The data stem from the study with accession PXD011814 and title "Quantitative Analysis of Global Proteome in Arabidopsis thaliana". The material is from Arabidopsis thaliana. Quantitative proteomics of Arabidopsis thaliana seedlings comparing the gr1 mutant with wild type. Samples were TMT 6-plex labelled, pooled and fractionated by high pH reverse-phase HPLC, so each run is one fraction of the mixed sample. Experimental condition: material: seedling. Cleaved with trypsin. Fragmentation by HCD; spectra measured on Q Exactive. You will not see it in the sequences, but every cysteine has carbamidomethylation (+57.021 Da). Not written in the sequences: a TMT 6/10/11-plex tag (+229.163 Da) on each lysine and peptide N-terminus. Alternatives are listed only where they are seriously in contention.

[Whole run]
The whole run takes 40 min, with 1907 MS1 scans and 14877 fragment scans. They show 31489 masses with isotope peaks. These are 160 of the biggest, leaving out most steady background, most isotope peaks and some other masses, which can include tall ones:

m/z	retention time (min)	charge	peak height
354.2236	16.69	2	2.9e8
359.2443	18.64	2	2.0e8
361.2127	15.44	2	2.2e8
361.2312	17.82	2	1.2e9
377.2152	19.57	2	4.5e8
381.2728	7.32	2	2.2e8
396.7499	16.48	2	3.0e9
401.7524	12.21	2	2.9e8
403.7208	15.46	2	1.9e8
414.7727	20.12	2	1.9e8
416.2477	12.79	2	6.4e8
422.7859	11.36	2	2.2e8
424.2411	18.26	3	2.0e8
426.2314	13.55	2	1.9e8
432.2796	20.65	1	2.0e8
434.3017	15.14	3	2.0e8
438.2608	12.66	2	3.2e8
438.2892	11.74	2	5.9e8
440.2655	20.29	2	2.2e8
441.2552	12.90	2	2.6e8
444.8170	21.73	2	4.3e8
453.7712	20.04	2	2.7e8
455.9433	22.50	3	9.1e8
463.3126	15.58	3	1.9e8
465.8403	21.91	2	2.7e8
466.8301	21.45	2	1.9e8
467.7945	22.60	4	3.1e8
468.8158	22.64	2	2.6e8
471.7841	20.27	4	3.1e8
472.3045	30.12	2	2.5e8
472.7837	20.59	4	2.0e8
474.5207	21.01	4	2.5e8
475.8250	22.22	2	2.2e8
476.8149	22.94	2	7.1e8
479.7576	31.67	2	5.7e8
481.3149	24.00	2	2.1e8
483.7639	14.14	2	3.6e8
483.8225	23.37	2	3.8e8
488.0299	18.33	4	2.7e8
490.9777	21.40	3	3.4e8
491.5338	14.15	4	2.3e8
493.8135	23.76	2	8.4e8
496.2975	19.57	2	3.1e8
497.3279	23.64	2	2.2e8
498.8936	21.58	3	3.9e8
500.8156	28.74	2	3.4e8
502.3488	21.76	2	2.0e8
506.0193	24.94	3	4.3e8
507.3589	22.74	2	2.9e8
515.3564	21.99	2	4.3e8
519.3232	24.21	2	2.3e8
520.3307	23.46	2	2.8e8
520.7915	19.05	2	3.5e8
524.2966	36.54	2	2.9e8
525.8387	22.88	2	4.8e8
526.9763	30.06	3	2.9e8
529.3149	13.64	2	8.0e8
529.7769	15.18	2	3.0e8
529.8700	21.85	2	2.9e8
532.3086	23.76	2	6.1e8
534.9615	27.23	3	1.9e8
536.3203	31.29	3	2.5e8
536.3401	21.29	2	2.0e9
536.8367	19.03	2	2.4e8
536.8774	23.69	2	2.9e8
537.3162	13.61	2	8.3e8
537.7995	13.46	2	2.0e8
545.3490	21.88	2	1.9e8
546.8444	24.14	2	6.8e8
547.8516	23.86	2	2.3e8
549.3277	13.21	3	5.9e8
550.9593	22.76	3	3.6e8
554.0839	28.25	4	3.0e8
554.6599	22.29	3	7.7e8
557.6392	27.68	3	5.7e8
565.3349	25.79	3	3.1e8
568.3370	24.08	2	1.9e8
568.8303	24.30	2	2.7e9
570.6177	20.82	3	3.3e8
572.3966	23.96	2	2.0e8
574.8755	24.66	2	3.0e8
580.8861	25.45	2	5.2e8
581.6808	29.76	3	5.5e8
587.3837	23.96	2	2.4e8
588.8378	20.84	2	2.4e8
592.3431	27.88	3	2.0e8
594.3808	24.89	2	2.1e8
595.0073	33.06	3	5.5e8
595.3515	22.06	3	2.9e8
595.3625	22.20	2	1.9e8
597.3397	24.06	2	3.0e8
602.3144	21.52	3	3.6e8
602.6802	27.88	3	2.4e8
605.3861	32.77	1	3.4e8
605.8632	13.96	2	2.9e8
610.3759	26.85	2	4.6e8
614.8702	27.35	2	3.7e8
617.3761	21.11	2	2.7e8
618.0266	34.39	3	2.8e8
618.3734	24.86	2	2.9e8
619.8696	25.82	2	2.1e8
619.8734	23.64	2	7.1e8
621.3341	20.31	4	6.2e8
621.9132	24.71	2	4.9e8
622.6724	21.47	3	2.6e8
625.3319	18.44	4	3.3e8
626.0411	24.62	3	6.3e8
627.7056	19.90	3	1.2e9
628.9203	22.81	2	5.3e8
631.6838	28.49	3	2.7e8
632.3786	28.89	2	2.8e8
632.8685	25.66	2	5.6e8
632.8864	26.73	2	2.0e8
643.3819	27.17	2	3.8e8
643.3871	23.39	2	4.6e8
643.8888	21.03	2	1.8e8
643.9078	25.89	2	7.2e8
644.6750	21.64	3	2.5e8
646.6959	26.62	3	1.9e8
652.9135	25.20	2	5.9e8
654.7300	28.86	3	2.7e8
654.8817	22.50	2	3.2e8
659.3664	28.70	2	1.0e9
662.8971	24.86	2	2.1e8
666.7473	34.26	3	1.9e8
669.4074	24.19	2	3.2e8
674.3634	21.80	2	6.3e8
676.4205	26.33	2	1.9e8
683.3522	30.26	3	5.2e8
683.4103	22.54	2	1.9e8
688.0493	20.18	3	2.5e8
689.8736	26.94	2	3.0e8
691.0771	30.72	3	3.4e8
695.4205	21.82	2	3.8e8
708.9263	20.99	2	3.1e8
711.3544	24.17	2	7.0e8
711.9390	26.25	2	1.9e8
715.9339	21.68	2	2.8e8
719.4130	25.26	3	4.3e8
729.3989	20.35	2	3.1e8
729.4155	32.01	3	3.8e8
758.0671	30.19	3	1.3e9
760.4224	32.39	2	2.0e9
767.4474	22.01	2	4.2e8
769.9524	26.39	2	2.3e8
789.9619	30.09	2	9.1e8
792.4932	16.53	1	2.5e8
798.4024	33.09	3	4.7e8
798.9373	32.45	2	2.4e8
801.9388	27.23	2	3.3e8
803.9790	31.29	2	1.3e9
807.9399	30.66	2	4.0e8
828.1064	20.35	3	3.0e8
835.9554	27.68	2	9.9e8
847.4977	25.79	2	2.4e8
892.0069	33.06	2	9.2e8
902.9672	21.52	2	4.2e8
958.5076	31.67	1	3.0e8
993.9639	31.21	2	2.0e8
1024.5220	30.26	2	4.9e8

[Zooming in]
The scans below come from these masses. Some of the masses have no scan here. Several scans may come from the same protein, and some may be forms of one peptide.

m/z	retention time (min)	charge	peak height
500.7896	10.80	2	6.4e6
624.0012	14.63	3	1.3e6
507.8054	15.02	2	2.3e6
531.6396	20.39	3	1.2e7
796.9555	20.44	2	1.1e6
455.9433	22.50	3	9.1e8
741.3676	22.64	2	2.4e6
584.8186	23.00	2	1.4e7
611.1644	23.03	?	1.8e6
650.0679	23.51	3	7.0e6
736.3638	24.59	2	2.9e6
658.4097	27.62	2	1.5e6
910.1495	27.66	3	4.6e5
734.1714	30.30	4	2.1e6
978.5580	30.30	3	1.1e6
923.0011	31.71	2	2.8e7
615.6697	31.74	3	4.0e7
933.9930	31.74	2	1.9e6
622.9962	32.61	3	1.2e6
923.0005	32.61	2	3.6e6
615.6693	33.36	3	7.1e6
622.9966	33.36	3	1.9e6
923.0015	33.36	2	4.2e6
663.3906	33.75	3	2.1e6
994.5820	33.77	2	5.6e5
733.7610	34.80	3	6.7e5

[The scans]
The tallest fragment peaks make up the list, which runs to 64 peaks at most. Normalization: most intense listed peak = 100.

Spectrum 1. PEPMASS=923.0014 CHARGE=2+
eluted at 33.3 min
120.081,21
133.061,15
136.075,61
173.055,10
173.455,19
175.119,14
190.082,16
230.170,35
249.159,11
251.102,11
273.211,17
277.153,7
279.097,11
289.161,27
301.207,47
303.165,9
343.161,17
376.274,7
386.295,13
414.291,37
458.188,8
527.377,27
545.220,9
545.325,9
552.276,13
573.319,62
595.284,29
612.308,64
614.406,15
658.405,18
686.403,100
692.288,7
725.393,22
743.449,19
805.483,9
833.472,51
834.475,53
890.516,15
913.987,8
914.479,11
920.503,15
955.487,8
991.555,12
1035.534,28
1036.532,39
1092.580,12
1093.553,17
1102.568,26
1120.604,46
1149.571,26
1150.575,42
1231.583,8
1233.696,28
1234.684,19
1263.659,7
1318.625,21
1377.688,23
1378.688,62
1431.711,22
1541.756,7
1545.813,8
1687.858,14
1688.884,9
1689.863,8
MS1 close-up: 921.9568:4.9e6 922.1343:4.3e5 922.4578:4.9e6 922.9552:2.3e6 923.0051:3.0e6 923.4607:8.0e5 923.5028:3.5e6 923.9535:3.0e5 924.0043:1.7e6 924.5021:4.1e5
Potential peptides: {"AILSEFTEIPPENR": "firm"}
From: ATP-dependent zinc metalloprotease FTSH 2, chloroplastic (FTSH2, O80860) (or a close relative)
Fragment matches:
Imm-F	120.081
y1	175.119
tag ion	230.170
a1	273.211
y2	289.161
b1	301.207
a2	386.295
b2	414.291
b3	527.377
y5-NH3	595.284
y5	612.308
b4	614.406
y6	725.393
b5	743.449
b6	890.516
prec-H2O(2+)	913.987
prec-NH3(2+)	914.479
y8	955.487
b8	1120.604
y10	1231.583
b9	1233.696
y11	1318.625
y12	1431.711

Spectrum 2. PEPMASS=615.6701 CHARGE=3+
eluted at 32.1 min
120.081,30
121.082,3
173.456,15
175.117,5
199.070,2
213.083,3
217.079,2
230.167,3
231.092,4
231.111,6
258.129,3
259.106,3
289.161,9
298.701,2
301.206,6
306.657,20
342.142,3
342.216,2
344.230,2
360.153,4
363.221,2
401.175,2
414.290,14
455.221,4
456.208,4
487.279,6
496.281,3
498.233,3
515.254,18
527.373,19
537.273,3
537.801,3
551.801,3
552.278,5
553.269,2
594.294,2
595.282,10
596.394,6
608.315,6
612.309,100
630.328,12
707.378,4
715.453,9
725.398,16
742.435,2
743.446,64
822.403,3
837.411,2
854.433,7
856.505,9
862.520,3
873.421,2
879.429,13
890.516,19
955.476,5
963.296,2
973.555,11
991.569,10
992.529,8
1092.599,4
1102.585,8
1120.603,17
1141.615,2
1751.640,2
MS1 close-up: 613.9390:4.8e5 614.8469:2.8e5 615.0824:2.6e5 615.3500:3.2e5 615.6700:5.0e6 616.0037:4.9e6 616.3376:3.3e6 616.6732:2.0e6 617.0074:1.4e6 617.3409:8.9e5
The same neutral mass as scan 1, at another charge. Recurring here: that scan's b5, b6, b8, y1, y2, y5, y6 and y8.
Potential peptides: {"AILSEFTEIPPENR": "firm"}
From: ATP-dependent zinc metalloprotease FTSH 2, chloroplastic (FTSH2, O80860) (or a close relative)
Fragment matches:
Imm-F	120.081
Imm-F+i	121.082
y1	175.117
internal-SE-H2O	199.070
internal-SE	217.079
tag ion	230.167
y4(2+)	258.129
y2	289.161
b1	301.206
y5(2+)	306.657
y3-NH3	401.175
b2	414.290
y4-NH3	498.233
y4	515.254
b3	527.373
y5-H2O	594.294
y5-NH3	595.282
b4-H2O	596.394
y5	612.309
y6-H2O	707.378
a5	715.453
y6	725.398
b5	743.446
y7-NH3	837.411
y7	854.433
a6	862.520
b6	890.516
y8	955.476
b7-H2O	973.555
b7	991.569
b8-H2O	1102.585
b8	1120.603

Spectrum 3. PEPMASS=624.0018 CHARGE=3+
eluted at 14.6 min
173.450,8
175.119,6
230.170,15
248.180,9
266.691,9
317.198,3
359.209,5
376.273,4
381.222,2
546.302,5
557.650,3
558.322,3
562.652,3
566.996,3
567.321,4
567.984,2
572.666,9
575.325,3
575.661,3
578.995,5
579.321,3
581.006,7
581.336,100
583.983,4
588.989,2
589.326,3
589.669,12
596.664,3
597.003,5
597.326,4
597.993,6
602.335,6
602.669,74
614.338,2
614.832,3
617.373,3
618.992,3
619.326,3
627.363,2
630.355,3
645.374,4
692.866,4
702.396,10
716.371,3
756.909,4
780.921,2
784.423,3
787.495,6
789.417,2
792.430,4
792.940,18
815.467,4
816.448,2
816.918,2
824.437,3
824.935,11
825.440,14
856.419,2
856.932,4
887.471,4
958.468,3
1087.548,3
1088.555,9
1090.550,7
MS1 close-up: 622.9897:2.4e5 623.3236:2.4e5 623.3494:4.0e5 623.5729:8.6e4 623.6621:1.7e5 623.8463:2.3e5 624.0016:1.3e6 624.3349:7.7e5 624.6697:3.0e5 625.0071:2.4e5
Potential peptides: {"SATGVGIM[Oxidation]M[Oxidation]NDRK": "good"}
From: Alcohol dehydrogenase class-3 (ADH2, Q96533)
Fragment matches:
tag ion	230.170
y2(2+)	266.691
b1	317.198
y1	376.273
y4(2+)	381.222
b4	546.302
a5	617.373
b5-H2O	627.363
b5	645.374
b6	702.396
b7	815.467

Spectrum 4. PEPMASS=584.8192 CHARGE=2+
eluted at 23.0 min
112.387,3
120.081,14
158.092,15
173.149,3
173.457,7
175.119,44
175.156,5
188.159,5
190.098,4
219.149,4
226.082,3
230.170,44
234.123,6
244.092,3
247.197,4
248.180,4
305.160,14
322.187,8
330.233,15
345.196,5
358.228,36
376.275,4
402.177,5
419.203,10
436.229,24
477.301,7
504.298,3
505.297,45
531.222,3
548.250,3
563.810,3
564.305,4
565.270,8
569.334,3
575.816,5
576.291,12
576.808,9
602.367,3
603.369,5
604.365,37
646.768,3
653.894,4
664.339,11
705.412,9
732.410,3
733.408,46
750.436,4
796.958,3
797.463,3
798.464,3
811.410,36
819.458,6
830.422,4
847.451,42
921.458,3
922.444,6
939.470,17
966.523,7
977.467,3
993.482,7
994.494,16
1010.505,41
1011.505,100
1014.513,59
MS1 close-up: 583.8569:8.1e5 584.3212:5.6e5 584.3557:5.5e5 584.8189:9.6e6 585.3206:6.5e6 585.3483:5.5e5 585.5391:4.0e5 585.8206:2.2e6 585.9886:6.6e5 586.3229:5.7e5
Potential peptides: {"QFVENFR": "firm"}
From: Protochlorophyllide reductase C, chloroplastic (PORC, O48741)
Fragment matches:
Imm-F	120.081
y1-NH3	158.092
y1	175.119
internal-EN-H2O	226.082
tag ion	230.170
internal-EN	244.092
y2-NH3	305.160
y2	322.187
a1	330.233
b1	358.228
y3-NH3	419.203
y3	436.229
a2	477.301
b2	505.297
y4-NH3	548.250
y4	565.270
prec-H2O(2+)	575.816
b3	604.365
y5	664.339
a4	705.412
b4	733.408
y6	811.410
a5	819.458
b5-NH3	830.422
b5	847.451

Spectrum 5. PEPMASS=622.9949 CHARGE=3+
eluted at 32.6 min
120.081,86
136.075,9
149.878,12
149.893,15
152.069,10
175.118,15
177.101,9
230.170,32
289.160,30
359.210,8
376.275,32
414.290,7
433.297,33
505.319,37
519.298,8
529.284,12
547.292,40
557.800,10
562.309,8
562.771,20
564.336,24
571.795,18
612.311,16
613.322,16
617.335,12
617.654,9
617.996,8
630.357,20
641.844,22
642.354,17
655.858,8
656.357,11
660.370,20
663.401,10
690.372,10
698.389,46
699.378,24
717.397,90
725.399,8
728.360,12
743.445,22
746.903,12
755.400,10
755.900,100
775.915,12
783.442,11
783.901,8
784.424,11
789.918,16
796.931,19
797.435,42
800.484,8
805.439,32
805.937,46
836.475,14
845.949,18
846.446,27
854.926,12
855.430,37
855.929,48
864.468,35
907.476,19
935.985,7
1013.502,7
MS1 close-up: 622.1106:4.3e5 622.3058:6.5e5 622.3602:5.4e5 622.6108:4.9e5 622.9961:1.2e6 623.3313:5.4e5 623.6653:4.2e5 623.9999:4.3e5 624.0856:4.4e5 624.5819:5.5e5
Potential peptides: {"AILSEFTEIPPENR plus a sodium ion in place of a proton (+21.982 Da), site not determined": "speculative"}
From: ATP-dependent zinc metalloprotease FTSH 2, chloroplastic (FTSH2, O80860) (or a close relative), if the peptide is right
Fragment matches:
Imm-F	120.081
y1	175.118
tag ion	230.170
y2	289.160
b2	414.290
y9(2+)	562.771
y5	612.311
y6	725.399
b5	743.445
y13(2+)	783.901

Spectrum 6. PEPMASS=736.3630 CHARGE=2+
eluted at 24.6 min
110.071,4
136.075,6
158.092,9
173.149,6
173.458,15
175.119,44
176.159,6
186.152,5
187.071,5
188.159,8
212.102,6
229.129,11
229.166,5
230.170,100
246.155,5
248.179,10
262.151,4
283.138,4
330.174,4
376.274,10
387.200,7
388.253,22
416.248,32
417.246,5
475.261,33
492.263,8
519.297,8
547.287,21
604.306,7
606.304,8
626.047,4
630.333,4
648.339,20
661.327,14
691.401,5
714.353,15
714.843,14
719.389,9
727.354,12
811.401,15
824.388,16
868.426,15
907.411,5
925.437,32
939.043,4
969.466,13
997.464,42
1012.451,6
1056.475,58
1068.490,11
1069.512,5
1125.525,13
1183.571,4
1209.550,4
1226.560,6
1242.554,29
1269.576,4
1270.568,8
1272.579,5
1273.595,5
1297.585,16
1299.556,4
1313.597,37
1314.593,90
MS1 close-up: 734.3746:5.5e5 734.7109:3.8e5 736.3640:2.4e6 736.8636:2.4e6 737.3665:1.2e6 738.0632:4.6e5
Potential peptides: {"WMTYGEAGTAR": "firm"}
From: Long chain acyl-CoA synthetase 6, peroxisomal (LACS6, Q8LPS1)
Fragment matches:
Imm-Y	136.075
y1-NH3	158.092
y1	175.119
internal-GE	187.071
y2-NH3	229.129
tag ion	230.170
y2	246.155
y3-NH3	330.174
y4-NH3	387.200
a1	388.253
b1	416.248
y5	475.261
a2	519.297
b2	547.287
y6	604.306
b3-H2O	630.333
b3	648.339
y7	661.327
prec-H2O(2+)	727.354
b4	811.401
y8	824.388
b5	868.426
y9-H2O	907.411
y9	925.437
a6	969.466
b6	997.464
y10	1056.475
b7	1068.490
b8	1125.525
b9	1226.560
b10	1297.585

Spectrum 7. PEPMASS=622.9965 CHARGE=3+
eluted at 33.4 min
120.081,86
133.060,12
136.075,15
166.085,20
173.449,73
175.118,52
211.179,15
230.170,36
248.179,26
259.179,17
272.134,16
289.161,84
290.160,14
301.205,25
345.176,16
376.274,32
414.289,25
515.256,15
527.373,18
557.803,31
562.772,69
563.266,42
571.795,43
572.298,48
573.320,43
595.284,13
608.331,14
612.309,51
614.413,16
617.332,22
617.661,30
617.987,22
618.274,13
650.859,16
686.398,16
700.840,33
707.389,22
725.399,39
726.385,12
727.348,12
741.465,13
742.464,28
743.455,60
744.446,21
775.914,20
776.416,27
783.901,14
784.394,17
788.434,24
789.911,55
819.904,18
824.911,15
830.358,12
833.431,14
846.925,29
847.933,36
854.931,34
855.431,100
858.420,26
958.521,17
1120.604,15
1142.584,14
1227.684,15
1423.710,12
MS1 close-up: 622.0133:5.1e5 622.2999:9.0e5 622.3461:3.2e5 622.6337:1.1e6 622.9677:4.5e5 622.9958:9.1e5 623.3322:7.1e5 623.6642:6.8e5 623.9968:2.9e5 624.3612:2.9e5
Compared with scan 2, the neutral mass is about 21.98 Da heavier. Shared peaks include that scan's b2, b3, b5, y1, y2, y4, y5 and y6. Moved by the same mass: scan 2's b8 to 1142.584.
Potential peptides: {"AILSEFTEIPPENR, carrying a sodium ion in place of a proton (+21.982 Da) at an undetermined site": "good"}
From: ATP-dependent zinc metalloprotease FTSH 2, chloroplastic (FTSH2, O80860) (or a close relative)
Fragment matches:
Imm-F	120.081
y1	175.118
tag ion	230.170
y2-NH3	272.134
y2	289.161
b1	301.205
b2	414.289
y4	515.256
b3	527.373
y9(2+)	562.772
y5-NH3	595.284
y5	612.309
b4	614.413
prec-NH3(3+)	617.332
prec-NH3(3+)+i	617.661
y6-H2O	707.389
y6	725.399
y12(2+)	727.348
b5	743.455
y13(2+)	783.901
y7-H2O	858.420
b8	1142.584

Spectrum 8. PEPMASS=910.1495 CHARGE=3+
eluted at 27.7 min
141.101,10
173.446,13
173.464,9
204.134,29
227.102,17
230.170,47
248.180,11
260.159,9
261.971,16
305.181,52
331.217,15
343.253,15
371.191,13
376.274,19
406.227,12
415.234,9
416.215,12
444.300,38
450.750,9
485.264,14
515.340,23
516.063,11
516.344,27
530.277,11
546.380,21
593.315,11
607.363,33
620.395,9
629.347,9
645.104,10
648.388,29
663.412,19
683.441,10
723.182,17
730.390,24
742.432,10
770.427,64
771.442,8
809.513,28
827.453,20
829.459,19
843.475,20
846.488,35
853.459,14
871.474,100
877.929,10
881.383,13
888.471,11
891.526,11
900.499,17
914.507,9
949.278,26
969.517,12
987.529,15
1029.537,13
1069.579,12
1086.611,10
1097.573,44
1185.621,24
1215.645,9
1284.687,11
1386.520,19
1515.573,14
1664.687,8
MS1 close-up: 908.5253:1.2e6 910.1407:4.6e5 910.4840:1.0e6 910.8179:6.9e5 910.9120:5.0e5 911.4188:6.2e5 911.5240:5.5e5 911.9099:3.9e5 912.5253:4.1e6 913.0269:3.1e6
Potential peptides: {"GGADVTVASVETQVGVDACHGIK": "firm"}
From: Protein DJ-1 homolog A (DJ1A, Q9FPF0)
Fragment matches:
tag ion	230.170
internal-VGVD	371.191
y1	376.274
b4	530.277
y3	546.380
y9(2+)	593.315
b5	629.347
y4	683.441
b6	730.390
b7	829.459
y5	843.475
b8	900.499
y6	914.507
b9-H2O	969.517
b9	987.529
y7	1029.537
b10	1086.611
y9	1185.621
b11	1215.645
y10	1284.687

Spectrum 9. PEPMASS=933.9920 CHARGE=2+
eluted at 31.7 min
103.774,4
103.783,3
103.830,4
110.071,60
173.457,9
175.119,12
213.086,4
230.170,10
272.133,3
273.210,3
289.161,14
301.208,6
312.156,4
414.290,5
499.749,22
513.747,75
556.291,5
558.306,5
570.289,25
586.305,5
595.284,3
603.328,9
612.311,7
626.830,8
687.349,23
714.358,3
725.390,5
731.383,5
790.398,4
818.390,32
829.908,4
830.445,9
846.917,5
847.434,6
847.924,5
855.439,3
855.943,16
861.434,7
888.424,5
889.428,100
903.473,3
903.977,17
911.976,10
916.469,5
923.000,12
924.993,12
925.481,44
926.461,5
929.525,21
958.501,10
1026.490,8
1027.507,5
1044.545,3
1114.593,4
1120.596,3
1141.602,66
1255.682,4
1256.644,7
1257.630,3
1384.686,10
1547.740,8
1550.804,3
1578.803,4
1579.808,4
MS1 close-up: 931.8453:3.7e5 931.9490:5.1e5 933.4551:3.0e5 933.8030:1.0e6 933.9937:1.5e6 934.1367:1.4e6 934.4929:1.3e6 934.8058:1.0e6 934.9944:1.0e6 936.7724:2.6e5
Potential peptides: {"AILSEFTEIPPENR plus a sodium ion in place of a proton (+21.982 Da), site not determined": "tentative"}
From: ATP-dependent zinc metalloprotease FTSH 2, chloroplastic (FTSH2, O80860) (or a close relative), if the peptide is right
Fragment matches:
y1	175.119
tag ion	230.170
y2-NH3	272.133
a1	273.210
y2	289.161
b1	301.208
b2	414.290
y5-NH3	595.284
y5	612.311
y6	725.390
prec-H2O(2+)	924.993
prec-NH3(2+)	925.481
b9	1255.682
b12	1578.803
b12+i	1579.808

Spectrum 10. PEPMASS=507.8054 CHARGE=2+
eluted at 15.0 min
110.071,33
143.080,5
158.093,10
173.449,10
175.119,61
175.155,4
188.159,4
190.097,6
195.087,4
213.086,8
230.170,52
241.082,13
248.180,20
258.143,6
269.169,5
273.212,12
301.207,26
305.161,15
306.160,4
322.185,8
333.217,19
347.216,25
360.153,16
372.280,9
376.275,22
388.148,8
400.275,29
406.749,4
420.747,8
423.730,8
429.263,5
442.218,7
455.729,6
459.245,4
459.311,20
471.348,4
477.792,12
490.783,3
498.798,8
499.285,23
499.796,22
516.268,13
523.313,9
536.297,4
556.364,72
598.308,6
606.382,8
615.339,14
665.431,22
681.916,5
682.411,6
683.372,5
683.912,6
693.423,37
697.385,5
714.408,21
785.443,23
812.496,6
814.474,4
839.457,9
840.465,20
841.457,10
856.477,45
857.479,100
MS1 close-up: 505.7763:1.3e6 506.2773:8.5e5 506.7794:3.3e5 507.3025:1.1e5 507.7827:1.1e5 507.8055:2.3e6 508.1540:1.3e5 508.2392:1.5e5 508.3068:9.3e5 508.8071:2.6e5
Potential peptides: {"AVVGHFR": "firm"}
From: Large ribosomal subunit protein uL3m (RPL3B, Q9LRN8)
Fragment matches:
Imm-H	110.071
y1-NH3	158.093
y1	175.119
internal-GH	195.087
tag ion	230.170
a1	273.212
b1	301.207
y2-NH3	305.161
y2	322.185
b5(2+)	347.216
a2	372.280
b2	400.275
b6(2+)	420.747
y3-NH3	442.218
y3	459.245
a3	471.348
prec-H2O(2+)	498.798
y4	516.268
b4	556.364
y5-NH3	598.308
y5	615.339
a5	665.431
b5	693.423
y6-NH3	697.385
y6	714.408

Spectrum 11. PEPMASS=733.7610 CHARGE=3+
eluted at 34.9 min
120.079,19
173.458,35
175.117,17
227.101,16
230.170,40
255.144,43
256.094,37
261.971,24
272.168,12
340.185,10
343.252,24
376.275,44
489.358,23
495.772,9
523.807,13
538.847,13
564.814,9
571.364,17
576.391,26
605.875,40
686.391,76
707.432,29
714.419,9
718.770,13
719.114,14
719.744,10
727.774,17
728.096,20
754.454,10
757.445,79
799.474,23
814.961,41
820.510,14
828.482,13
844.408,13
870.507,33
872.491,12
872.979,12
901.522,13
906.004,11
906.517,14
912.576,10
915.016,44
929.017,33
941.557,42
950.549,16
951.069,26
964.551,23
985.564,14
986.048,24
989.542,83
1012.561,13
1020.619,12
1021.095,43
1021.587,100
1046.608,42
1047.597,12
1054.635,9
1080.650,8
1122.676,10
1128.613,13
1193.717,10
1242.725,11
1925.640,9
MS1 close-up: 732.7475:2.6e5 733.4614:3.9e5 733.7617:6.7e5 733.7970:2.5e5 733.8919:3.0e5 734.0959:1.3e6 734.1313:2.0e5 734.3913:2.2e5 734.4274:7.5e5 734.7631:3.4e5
Potential peptides: {"LLDDLAALRPTVFSSVPR": "firm"}
From: Long chain acyl-CoA synthetase 6, peroxisomal (LACS6, Q8LPS1)
Fragment matches:
Imm-F	120.079
y1	175.117
tag ion	230.170
y2-NH3	255.144
y2	272.168
b1	343.252
y10-NH3(2+)	564.814
b3	571.364
b9(2+)	605.875
b4	686.391
prec-NH3(3+)	728.096
b12(2+)	754.454
y14(2+)	757.445
b5	799.474
y15(2+)	814.961
b6	870.507
b15-H2O(2+)	906.004
b15-NH3(2+)	906.517
b15(2+)	915.016
y17(2+)	929.017
b7	941.557
b16(2+)	964.551
y9	989.542
b8	1054.635
y10-NH3	1128.613
b9-NH3	1193.717

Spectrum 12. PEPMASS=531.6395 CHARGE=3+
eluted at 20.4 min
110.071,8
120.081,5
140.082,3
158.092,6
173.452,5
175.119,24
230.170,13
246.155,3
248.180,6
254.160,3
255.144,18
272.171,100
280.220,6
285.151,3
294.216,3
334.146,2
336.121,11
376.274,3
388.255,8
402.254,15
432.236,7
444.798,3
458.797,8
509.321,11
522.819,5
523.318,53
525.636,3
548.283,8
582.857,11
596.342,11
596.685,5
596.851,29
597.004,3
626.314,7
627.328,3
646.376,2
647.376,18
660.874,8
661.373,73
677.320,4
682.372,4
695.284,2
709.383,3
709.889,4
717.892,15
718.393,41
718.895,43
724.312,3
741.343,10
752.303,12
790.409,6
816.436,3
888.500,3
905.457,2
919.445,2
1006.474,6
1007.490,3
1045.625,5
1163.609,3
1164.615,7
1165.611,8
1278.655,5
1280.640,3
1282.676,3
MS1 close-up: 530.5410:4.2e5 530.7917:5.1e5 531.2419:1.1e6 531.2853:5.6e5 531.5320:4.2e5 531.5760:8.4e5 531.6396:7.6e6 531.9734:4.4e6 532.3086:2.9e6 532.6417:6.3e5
Potential peptides: {"KSELEFEPR": "firm"}
From: Dolichyl-diphosphooligosaccharide--protein glycosyltransferase subunit 1B (OST1B, Q9ZUA0)
Fragment matches:
Imm-F	120.081
y1-NH3	158.092
y1	175.119
tag ion	230.170
y2-H2O	254.160
y2-NH3	255.144
y2	272.171
b1(2+)	294.216
b3(2+)	402.254
b4(2+)	458.797
b5(2+)	523.318
prec-H2O(3+)	525.636
y4	548.283
b6(2+)	596.851
b7(2+)	661.373
y5	677.320
b8(2+)	709.889
y6	790.409
y7	919.445
y8	1006.474
b5	1045.625

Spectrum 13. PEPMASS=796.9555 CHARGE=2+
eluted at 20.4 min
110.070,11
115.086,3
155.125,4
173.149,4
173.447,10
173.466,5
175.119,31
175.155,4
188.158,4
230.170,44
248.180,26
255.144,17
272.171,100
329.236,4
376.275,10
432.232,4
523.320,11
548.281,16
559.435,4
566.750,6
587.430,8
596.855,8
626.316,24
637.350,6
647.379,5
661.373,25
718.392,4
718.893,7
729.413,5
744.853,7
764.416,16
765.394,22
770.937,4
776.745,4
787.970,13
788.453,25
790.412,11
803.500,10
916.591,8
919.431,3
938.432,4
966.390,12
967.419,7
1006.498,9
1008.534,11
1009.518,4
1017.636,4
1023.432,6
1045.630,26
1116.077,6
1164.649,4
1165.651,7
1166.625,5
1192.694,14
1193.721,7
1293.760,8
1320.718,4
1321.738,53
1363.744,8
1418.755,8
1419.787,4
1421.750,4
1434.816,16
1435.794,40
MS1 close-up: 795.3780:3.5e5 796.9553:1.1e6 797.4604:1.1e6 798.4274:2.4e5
The same neutral mass as scan 12, in a different charge state and at about the same time. The peaks in common include scan 12's b5, b5(2+), b6(2+), b7(2+), y1, y2, y4 and y6.
Potential peptides: {"KSELEFEPR": "firm"}
From: Dolichyl-diphosphooligosaccharide--protein glycosyltransferase subunit 1B (OST1B, Q9ZUA0)
Fragment matches:
y1	175.119
tag ion	230.170
y2-NH3	255.144
y2	272.171
b5(2+)	523.320
y4	548.281
a1	559.435
b1	587.430
b6(2+)	596.855
b7(2+)	661.373
prec-NH3(2+)	788.453
y6	790.412
b3	803.500
b4	916.591
y8	1006.498
a5	1017.636
b5	1045.630
b6	1192.694
b7	1321.738

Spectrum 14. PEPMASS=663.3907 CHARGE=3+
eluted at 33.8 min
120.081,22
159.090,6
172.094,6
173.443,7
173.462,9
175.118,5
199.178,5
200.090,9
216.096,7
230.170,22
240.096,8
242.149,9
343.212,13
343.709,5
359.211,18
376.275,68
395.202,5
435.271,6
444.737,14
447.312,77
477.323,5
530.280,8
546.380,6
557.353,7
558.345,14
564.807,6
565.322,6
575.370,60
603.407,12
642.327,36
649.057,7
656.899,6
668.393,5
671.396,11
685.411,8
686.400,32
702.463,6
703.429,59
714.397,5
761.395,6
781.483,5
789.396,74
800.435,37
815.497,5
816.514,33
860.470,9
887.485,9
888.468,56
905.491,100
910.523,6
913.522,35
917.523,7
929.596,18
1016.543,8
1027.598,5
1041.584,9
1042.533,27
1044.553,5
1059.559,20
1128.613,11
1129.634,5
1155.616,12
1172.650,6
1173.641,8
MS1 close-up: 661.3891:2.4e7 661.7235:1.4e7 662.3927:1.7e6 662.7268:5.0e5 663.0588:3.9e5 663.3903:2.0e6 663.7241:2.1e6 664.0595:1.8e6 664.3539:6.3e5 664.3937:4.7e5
Potential peptides: {"DGKVSQLEHVFIR isolated at M+2": "good"}
From: Small nuclear ribonucleoprotein SmD3b (SMD3B, Q9LM92) (or a close relative)
Fragment matches:
Imm-F	120.081
y1	175.118
tag ion	230.170
y3	435.271
y9(2+)	564.807
y5	671.396
y6	800.435
y7	913.522
y8	1041.584
y9	1128.613

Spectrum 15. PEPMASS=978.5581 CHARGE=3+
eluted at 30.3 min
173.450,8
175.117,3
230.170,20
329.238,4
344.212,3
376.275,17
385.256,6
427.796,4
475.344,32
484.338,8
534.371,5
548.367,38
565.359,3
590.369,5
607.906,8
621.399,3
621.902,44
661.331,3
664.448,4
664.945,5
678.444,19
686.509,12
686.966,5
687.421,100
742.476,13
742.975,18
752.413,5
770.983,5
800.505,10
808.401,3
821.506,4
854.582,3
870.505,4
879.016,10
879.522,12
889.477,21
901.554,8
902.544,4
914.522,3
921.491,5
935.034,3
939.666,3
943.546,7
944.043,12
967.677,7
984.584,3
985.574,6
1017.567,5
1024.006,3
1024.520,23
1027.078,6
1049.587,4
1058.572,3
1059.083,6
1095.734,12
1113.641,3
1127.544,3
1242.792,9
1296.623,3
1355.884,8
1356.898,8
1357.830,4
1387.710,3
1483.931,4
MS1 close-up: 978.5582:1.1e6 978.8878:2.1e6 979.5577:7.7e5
Potential peptides: {"VKPALQFIQGTDEM[Oxidation]TIPDVK": "firm"}
From: Photosystem II reaction center PSB28 protein, chloroplastic (PSB28, Q8W0Y8)
Fragment matches:
tag ion	230.170
b1	329.238
y4(2+)	344.212
y1	376.275
b4(2+)	427.796
y2	475.344
b5(2+)	484.338
b6(2+)	548.367
y3	590.369
b7(2+)	621.902
b8(2+)	678.444
y4	687.421
b9(2+)	742.476
b9(2+)+i	742.975
b10(2+)	770.983
y5	800.505
b11(2+)	821.506
b4	854.582
b12-NH3(2+)	870.505
b12(2+)	879.016
b12(2+)+i	879.522
y6	901.554
b13-NH3(2+)	935.034
b13(2+)	943.546
b13(2+)+i	944.043
b5	967.677
y7-CH4SO	984.584
b15-H2O(2+)	1058.572
b15-NH3(2+)	1059.083
b6	1095.734
b7	1242.792
b8	1355.884
b8+i	1356.898
b9	1483.931

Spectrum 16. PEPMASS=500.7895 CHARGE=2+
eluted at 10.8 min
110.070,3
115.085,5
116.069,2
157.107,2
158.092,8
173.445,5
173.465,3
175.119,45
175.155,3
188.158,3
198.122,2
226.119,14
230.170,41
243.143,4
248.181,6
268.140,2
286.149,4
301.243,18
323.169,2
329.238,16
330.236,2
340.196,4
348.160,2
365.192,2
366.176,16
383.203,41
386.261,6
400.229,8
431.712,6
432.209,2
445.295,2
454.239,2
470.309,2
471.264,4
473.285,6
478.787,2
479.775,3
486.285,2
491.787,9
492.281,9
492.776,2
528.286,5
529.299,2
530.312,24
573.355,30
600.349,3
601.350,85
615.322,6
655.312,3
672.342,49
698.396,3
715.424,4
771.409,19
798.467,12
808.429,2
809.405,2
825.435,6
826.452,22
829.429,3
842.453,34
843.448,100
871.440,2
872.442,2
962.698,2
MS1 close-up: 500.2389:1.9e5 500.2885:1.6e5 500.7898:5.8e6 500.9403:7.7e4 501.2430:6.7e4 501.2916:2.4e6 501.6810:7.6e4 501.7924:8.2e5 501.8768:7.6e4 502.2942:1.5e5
Potential peptides: {"VGSGAPQR": "firm"}
From: Protein transport protein Sec61 subunit beta (At2g45070, P38389)
Fragment matches:
y1-H2O	157.107
y1-NH3	158.092
y1	175.119
internal-PQ-CO	198.122
internal-PQ	226.119
tag ion	230.170
y2-NH3	286.149
a1	301.243
b1	329.238
y3-NH3	383.203
b2	386.261
y3	400.229
a3	445.295
y4-NH3	454.239
y4	471.264
b3	473.285
prec-H2O(2+)	491.787
prec-NH3(2+)	492.281
y5	528.286
b4	530.312
a5	573.355
b5	601.350
y6	615.322
y7-NH3	655.312
y7	672.342
b6	698.396
a7	798.467
b7	826.452

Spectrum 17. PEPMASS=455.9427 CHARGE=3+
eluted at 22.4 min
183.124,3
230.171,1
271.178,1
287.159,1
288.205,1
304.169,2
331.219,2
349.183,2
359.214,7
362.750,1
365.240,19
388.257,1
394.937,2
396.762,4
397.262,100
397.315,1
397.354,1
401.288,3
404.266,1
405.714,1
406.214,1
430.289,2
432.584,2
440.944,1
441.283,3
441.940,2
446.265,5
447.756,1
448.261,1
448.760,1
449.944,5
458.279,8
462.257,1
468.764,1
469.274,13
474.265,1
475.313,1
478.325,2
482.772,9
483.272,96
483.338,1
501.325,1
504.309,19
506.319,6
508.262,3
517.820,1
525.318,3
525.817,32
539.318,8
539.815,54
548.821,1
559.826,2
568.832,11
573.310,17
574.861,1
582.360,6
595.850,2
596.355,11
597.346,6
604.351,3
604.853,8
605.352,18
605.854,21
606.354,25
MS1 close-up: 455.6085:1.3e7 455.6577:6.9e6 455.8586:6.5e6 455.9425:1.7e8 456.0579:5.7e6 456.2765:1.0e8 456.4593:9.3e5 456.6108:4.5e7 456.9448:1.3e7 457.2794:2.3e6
Potential peptides: unknown

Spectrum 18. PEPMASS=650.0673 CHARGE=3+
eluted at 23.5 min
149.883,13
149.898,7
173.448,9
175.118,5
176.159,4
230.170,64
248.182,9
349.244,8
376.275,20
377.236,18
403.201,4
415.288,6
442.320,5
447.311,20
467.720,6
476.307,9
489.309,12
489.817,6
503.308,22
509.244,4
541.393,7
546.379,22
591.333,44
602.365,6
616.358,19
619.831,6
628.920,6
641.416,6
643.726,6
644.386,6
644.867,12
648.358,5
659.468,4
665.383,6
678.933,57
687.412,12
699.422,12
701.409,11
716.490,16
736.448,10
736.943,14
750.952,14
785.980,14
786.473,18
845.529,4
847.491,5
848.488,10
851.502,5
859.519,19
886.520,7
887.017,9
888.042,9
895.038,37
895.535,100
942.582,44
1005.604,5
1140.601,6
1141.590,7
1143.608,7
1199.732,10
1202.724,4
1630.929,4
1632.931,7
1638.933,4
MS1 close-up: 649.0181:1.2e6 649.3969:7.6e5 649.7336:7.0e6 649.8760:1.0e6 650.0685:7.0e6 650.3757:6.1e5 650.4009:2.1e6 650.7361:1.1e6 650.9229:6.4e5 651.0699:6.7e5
Potential peptides: {"FVN[Deamidated]GKPEGIVAK isolated at M+1": "good"}
From: Photosystem II reaction center PSB28 protein, chloroplastic (PSB28, Q8W0Y8)
Fragment matches:
tag ion	230.170
a1	349.244
y1	376.275
b1	377.236
internal-GK	415.288
y2	447.311
b2	476.307
b5(2+)	503.308
y3	546.379
b3	591.333
b7(2+)	616.358
y8-H2O(2+)	641.416
prec-H2O(3+)	643.726
b8(2+)	644.867
b4	648.358
y4	659.468
y9(2+)	678.933
b9(2+)	701.409
y5	716.490
y10(2+)	736.448
y10(2+)+i	736.943
b10(2+)	750.952
y11(2+)	785.980
b11(2+)	786.473
y6	845.529
y7	942.582
b5	1005.604

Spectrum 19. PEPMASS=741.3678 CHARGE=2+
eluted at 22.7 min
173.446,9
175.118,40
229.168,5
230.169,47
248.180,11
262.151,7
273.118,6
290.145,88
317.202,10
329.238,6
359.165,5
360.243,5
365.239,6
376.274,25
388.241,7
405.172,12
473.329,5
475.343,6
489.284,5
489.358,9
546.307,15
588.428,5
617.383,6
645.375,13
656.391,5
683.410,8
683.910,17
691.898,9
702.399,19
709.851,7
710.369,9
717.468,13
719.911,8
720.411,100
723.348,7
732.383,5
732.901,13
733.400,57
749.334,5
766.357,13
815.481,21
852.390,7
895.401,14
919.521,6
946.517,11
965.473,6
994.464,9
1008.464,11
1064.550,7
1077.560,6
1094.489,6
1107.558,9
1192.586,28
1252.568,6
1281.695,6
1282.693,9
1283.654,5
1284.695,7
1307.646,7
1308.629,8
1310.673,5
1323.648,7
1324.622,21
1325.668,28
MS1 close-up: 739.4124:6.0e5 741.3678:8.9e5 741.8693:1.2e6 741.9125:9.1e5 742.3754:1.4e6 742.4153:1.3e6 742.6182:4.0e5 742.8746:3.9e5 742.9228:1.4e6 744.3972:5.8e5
Compared with scan 3, this peptide measures about 388.26 Da lighter. Shared peaks include scan 3's b1, b4, b5, b6 and b7.
Potential peptides: {"SATGVGIMMN[Deamidated]DR": "firm"}
From: Alcohol dehydrogenase class-3 (ADH2, Q96533)
Fragment matches:
y1	175.118
tag ion	230.169
y2-NH3	273.118
y2	290.145
b1	317.202
a2	360.243
b2	388.241
y3	405.172
b3	489.284
b4	546.307
a5	617.383
b5	645.375
b6	702.399
b7	815.481
b8	946.517
b9	1077.560
y10	1094.489
b10	1192.586

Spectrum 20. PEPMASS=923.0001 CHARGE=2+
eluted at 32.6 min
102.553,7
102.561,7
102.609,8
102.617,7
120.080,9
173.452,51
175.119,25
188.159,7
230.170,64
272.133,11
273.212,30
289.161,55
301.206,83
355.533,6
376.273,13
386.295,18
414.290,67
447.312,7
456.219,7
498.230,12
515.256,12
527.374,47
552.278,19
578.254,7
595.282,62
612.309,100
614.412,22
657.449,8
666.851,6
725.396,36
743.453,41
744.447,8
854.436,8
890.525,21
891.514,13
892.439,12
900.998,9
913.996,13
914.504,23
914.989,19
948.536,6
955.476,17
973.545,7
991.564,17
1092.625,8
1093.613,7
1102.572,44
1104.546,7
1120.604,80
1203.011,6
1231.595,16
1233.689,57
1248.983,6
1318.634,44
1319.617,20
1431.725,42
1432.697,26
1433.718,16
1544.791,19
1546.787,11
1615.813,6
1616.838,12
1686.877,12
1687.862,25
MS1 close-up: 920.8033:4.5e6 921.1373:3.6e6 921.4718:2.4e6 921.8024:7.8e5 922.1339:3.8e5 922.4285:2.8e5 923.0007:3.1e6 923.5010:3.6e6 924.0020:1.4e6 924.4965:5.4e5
Same precursor as scan 1. Shared peaks include scan 1's y1, y2, y5, y6, y8, y10, y11 and y12.
Potential peptides: {"AILSEFTEIPPENR": "firm"}
From: ATP-dependent zinc metalloprotease FTSH 2, chloroplastic (FTSH2, O80860) (or a close relative)
Fragment matches:
Imm-F	120.080
y1	175.119
tag ion	230.170
y2-NH3	272.133
a1	273.212
y2	289.161
b1	301.206
a2	386.295
b2	414.290
y4-NH3	498.230
y4	515.256
b3	527.374
y5-NH3	595.282
y5	612.309
b4	614.412
y6	725.396
b5	743.453
y7	854.436
b6	890.525
prec-H2O(2+)	913.996
prec-H2O(2+)+i	914.504
y8	955.476
b7-H2O	973.545
b7	991.564
b8	1120.604
y10	1231.595
b9	1233.689
y11	1318.634
y12	1431.725
y13	1544.791

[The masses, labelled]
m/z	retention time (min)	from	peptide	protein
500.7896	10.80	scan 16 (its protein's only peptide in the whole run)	VGSGAPQR	At2g45070 (rests on one peptide)
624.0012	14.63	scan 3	SATGVGIM[Oxidation]M[Oxidation]NDRK	ADH2
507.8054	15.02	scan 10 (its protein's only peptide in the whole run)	AVVGHFR	RPL3B (rests on one peptide)
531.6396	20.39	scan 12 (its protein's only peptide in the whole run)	KSELEFEPR	OST1B (rests on one peptide)
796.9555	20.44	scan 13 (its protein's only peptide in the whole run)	KSELEFEPR	OST1B (rests on one peptide)
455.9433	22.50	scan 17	unlabelled	-
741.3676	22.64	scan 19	SATGVGIMMN[Deamidated]DR	ADH2
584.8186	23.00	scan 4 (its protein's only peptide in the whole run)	QFVENFR	PORC (rests on one peptide)
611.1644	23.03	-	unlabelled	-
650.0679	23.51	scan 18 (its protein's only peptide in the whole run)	FVN[Deamidated]GKPEGIVAK isolated at M+1	PSB28 (rests on one peptide)
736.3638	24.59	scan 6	WMTYGEAGTAR	LACS6
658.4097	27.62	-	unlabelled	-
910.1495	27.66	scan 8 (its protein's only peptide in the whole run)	GGADVTVASVETQVGVDACHGIK	DJ1A (rests on one peptide)
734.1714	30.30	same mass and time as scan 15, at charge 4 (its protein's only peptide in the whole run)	VKPALQFIQGTDEM[Oxidation]TIPDVK	PSB28 (rests on one peptide)
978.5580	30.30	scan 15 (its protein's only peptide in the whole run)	VKPALQFIQGTDEM[Oxidation]TIPDVK	PSB28 (rests on one peptide)
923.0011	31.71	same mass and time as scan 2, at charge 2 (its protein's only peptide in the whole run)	AILSEFTEIPPENR	FTSH2 (or a close relative) (rests on one peptide)
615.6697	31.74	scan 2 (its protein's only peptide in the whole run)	AILSEFTEIPPENR	FTSH2 (or a close relative) (rests on one peptide)
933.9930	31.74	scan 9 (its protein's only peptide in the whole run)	AILSEFTEIPPENR, carrying a sodium ion in place of a proton (+21.982 Da) at an undetermined site (only a guess)	FTSH2 (or a close relative), if the peptide is right (rests on one peptide)
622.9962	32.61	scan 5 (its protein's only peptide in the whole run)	AILSEFTEIPPENR and a sodium ion in place of a proton (+21.982 Da), position not fixed by the fragments (only a guess)	FTSH2 (or a close relative), if the peptide is right (rests on one peptide)
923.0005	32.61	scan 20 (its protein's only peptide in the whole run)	AILSEFTEIPPENR	FTSH2 (or a close relative) (rests on one peptide)
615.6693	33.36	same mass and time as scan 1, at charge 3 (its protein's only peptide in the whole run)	AILSEFTEIPPENR	FTSH2 (or a close relative) (rests on one peptide)
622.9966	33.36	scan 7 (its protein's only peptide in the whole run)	AILSEFTEIPPENR with a sodium ion in place of a proton (+21.982 Da); the site is not settled	FTSH2 (or a close relative) (rests on one peptide)
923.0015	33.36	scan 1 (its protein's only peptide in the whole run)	AILSEFTEIPPENR	FTSH2 (or a close relative) (rests on one peptide)
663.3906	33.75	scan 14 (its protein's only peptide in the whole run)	DGKVSQLEHVFIR isolated at M+2	SMD3B (or a close relative) (rests on one peptide)
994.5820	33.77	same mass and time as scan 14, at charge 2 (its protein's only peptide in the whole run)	DGKVSQLEHVFIR isolated at M+2	SMD3B (or a close relative) (rests on one peptide)
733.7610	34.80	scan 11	LLDDLAALRPTVFSSVPR	LACS6

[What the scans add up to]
- Scans 3 and 19: 2 peptides of Alcohol dehydrogenase class-3 (ADH2, Q96533). These scans cover residues 118-130 of its 379 residues.
- Scans 6 and 11: 2 peptides of Long chain acyl-CoA synthetase 6, peroxisomal (LACS6, Q8LPS1). These scans cover residues 118-128 and 340-357 of its 701 residues.
- Scans 15 and 18: 2 peptides of Photosystem II reaction center PSB28 protein, chloroplastic (PSB28, Q8W0Y8). These scans cover residues 70-89 and 141-152 of its 183 residues.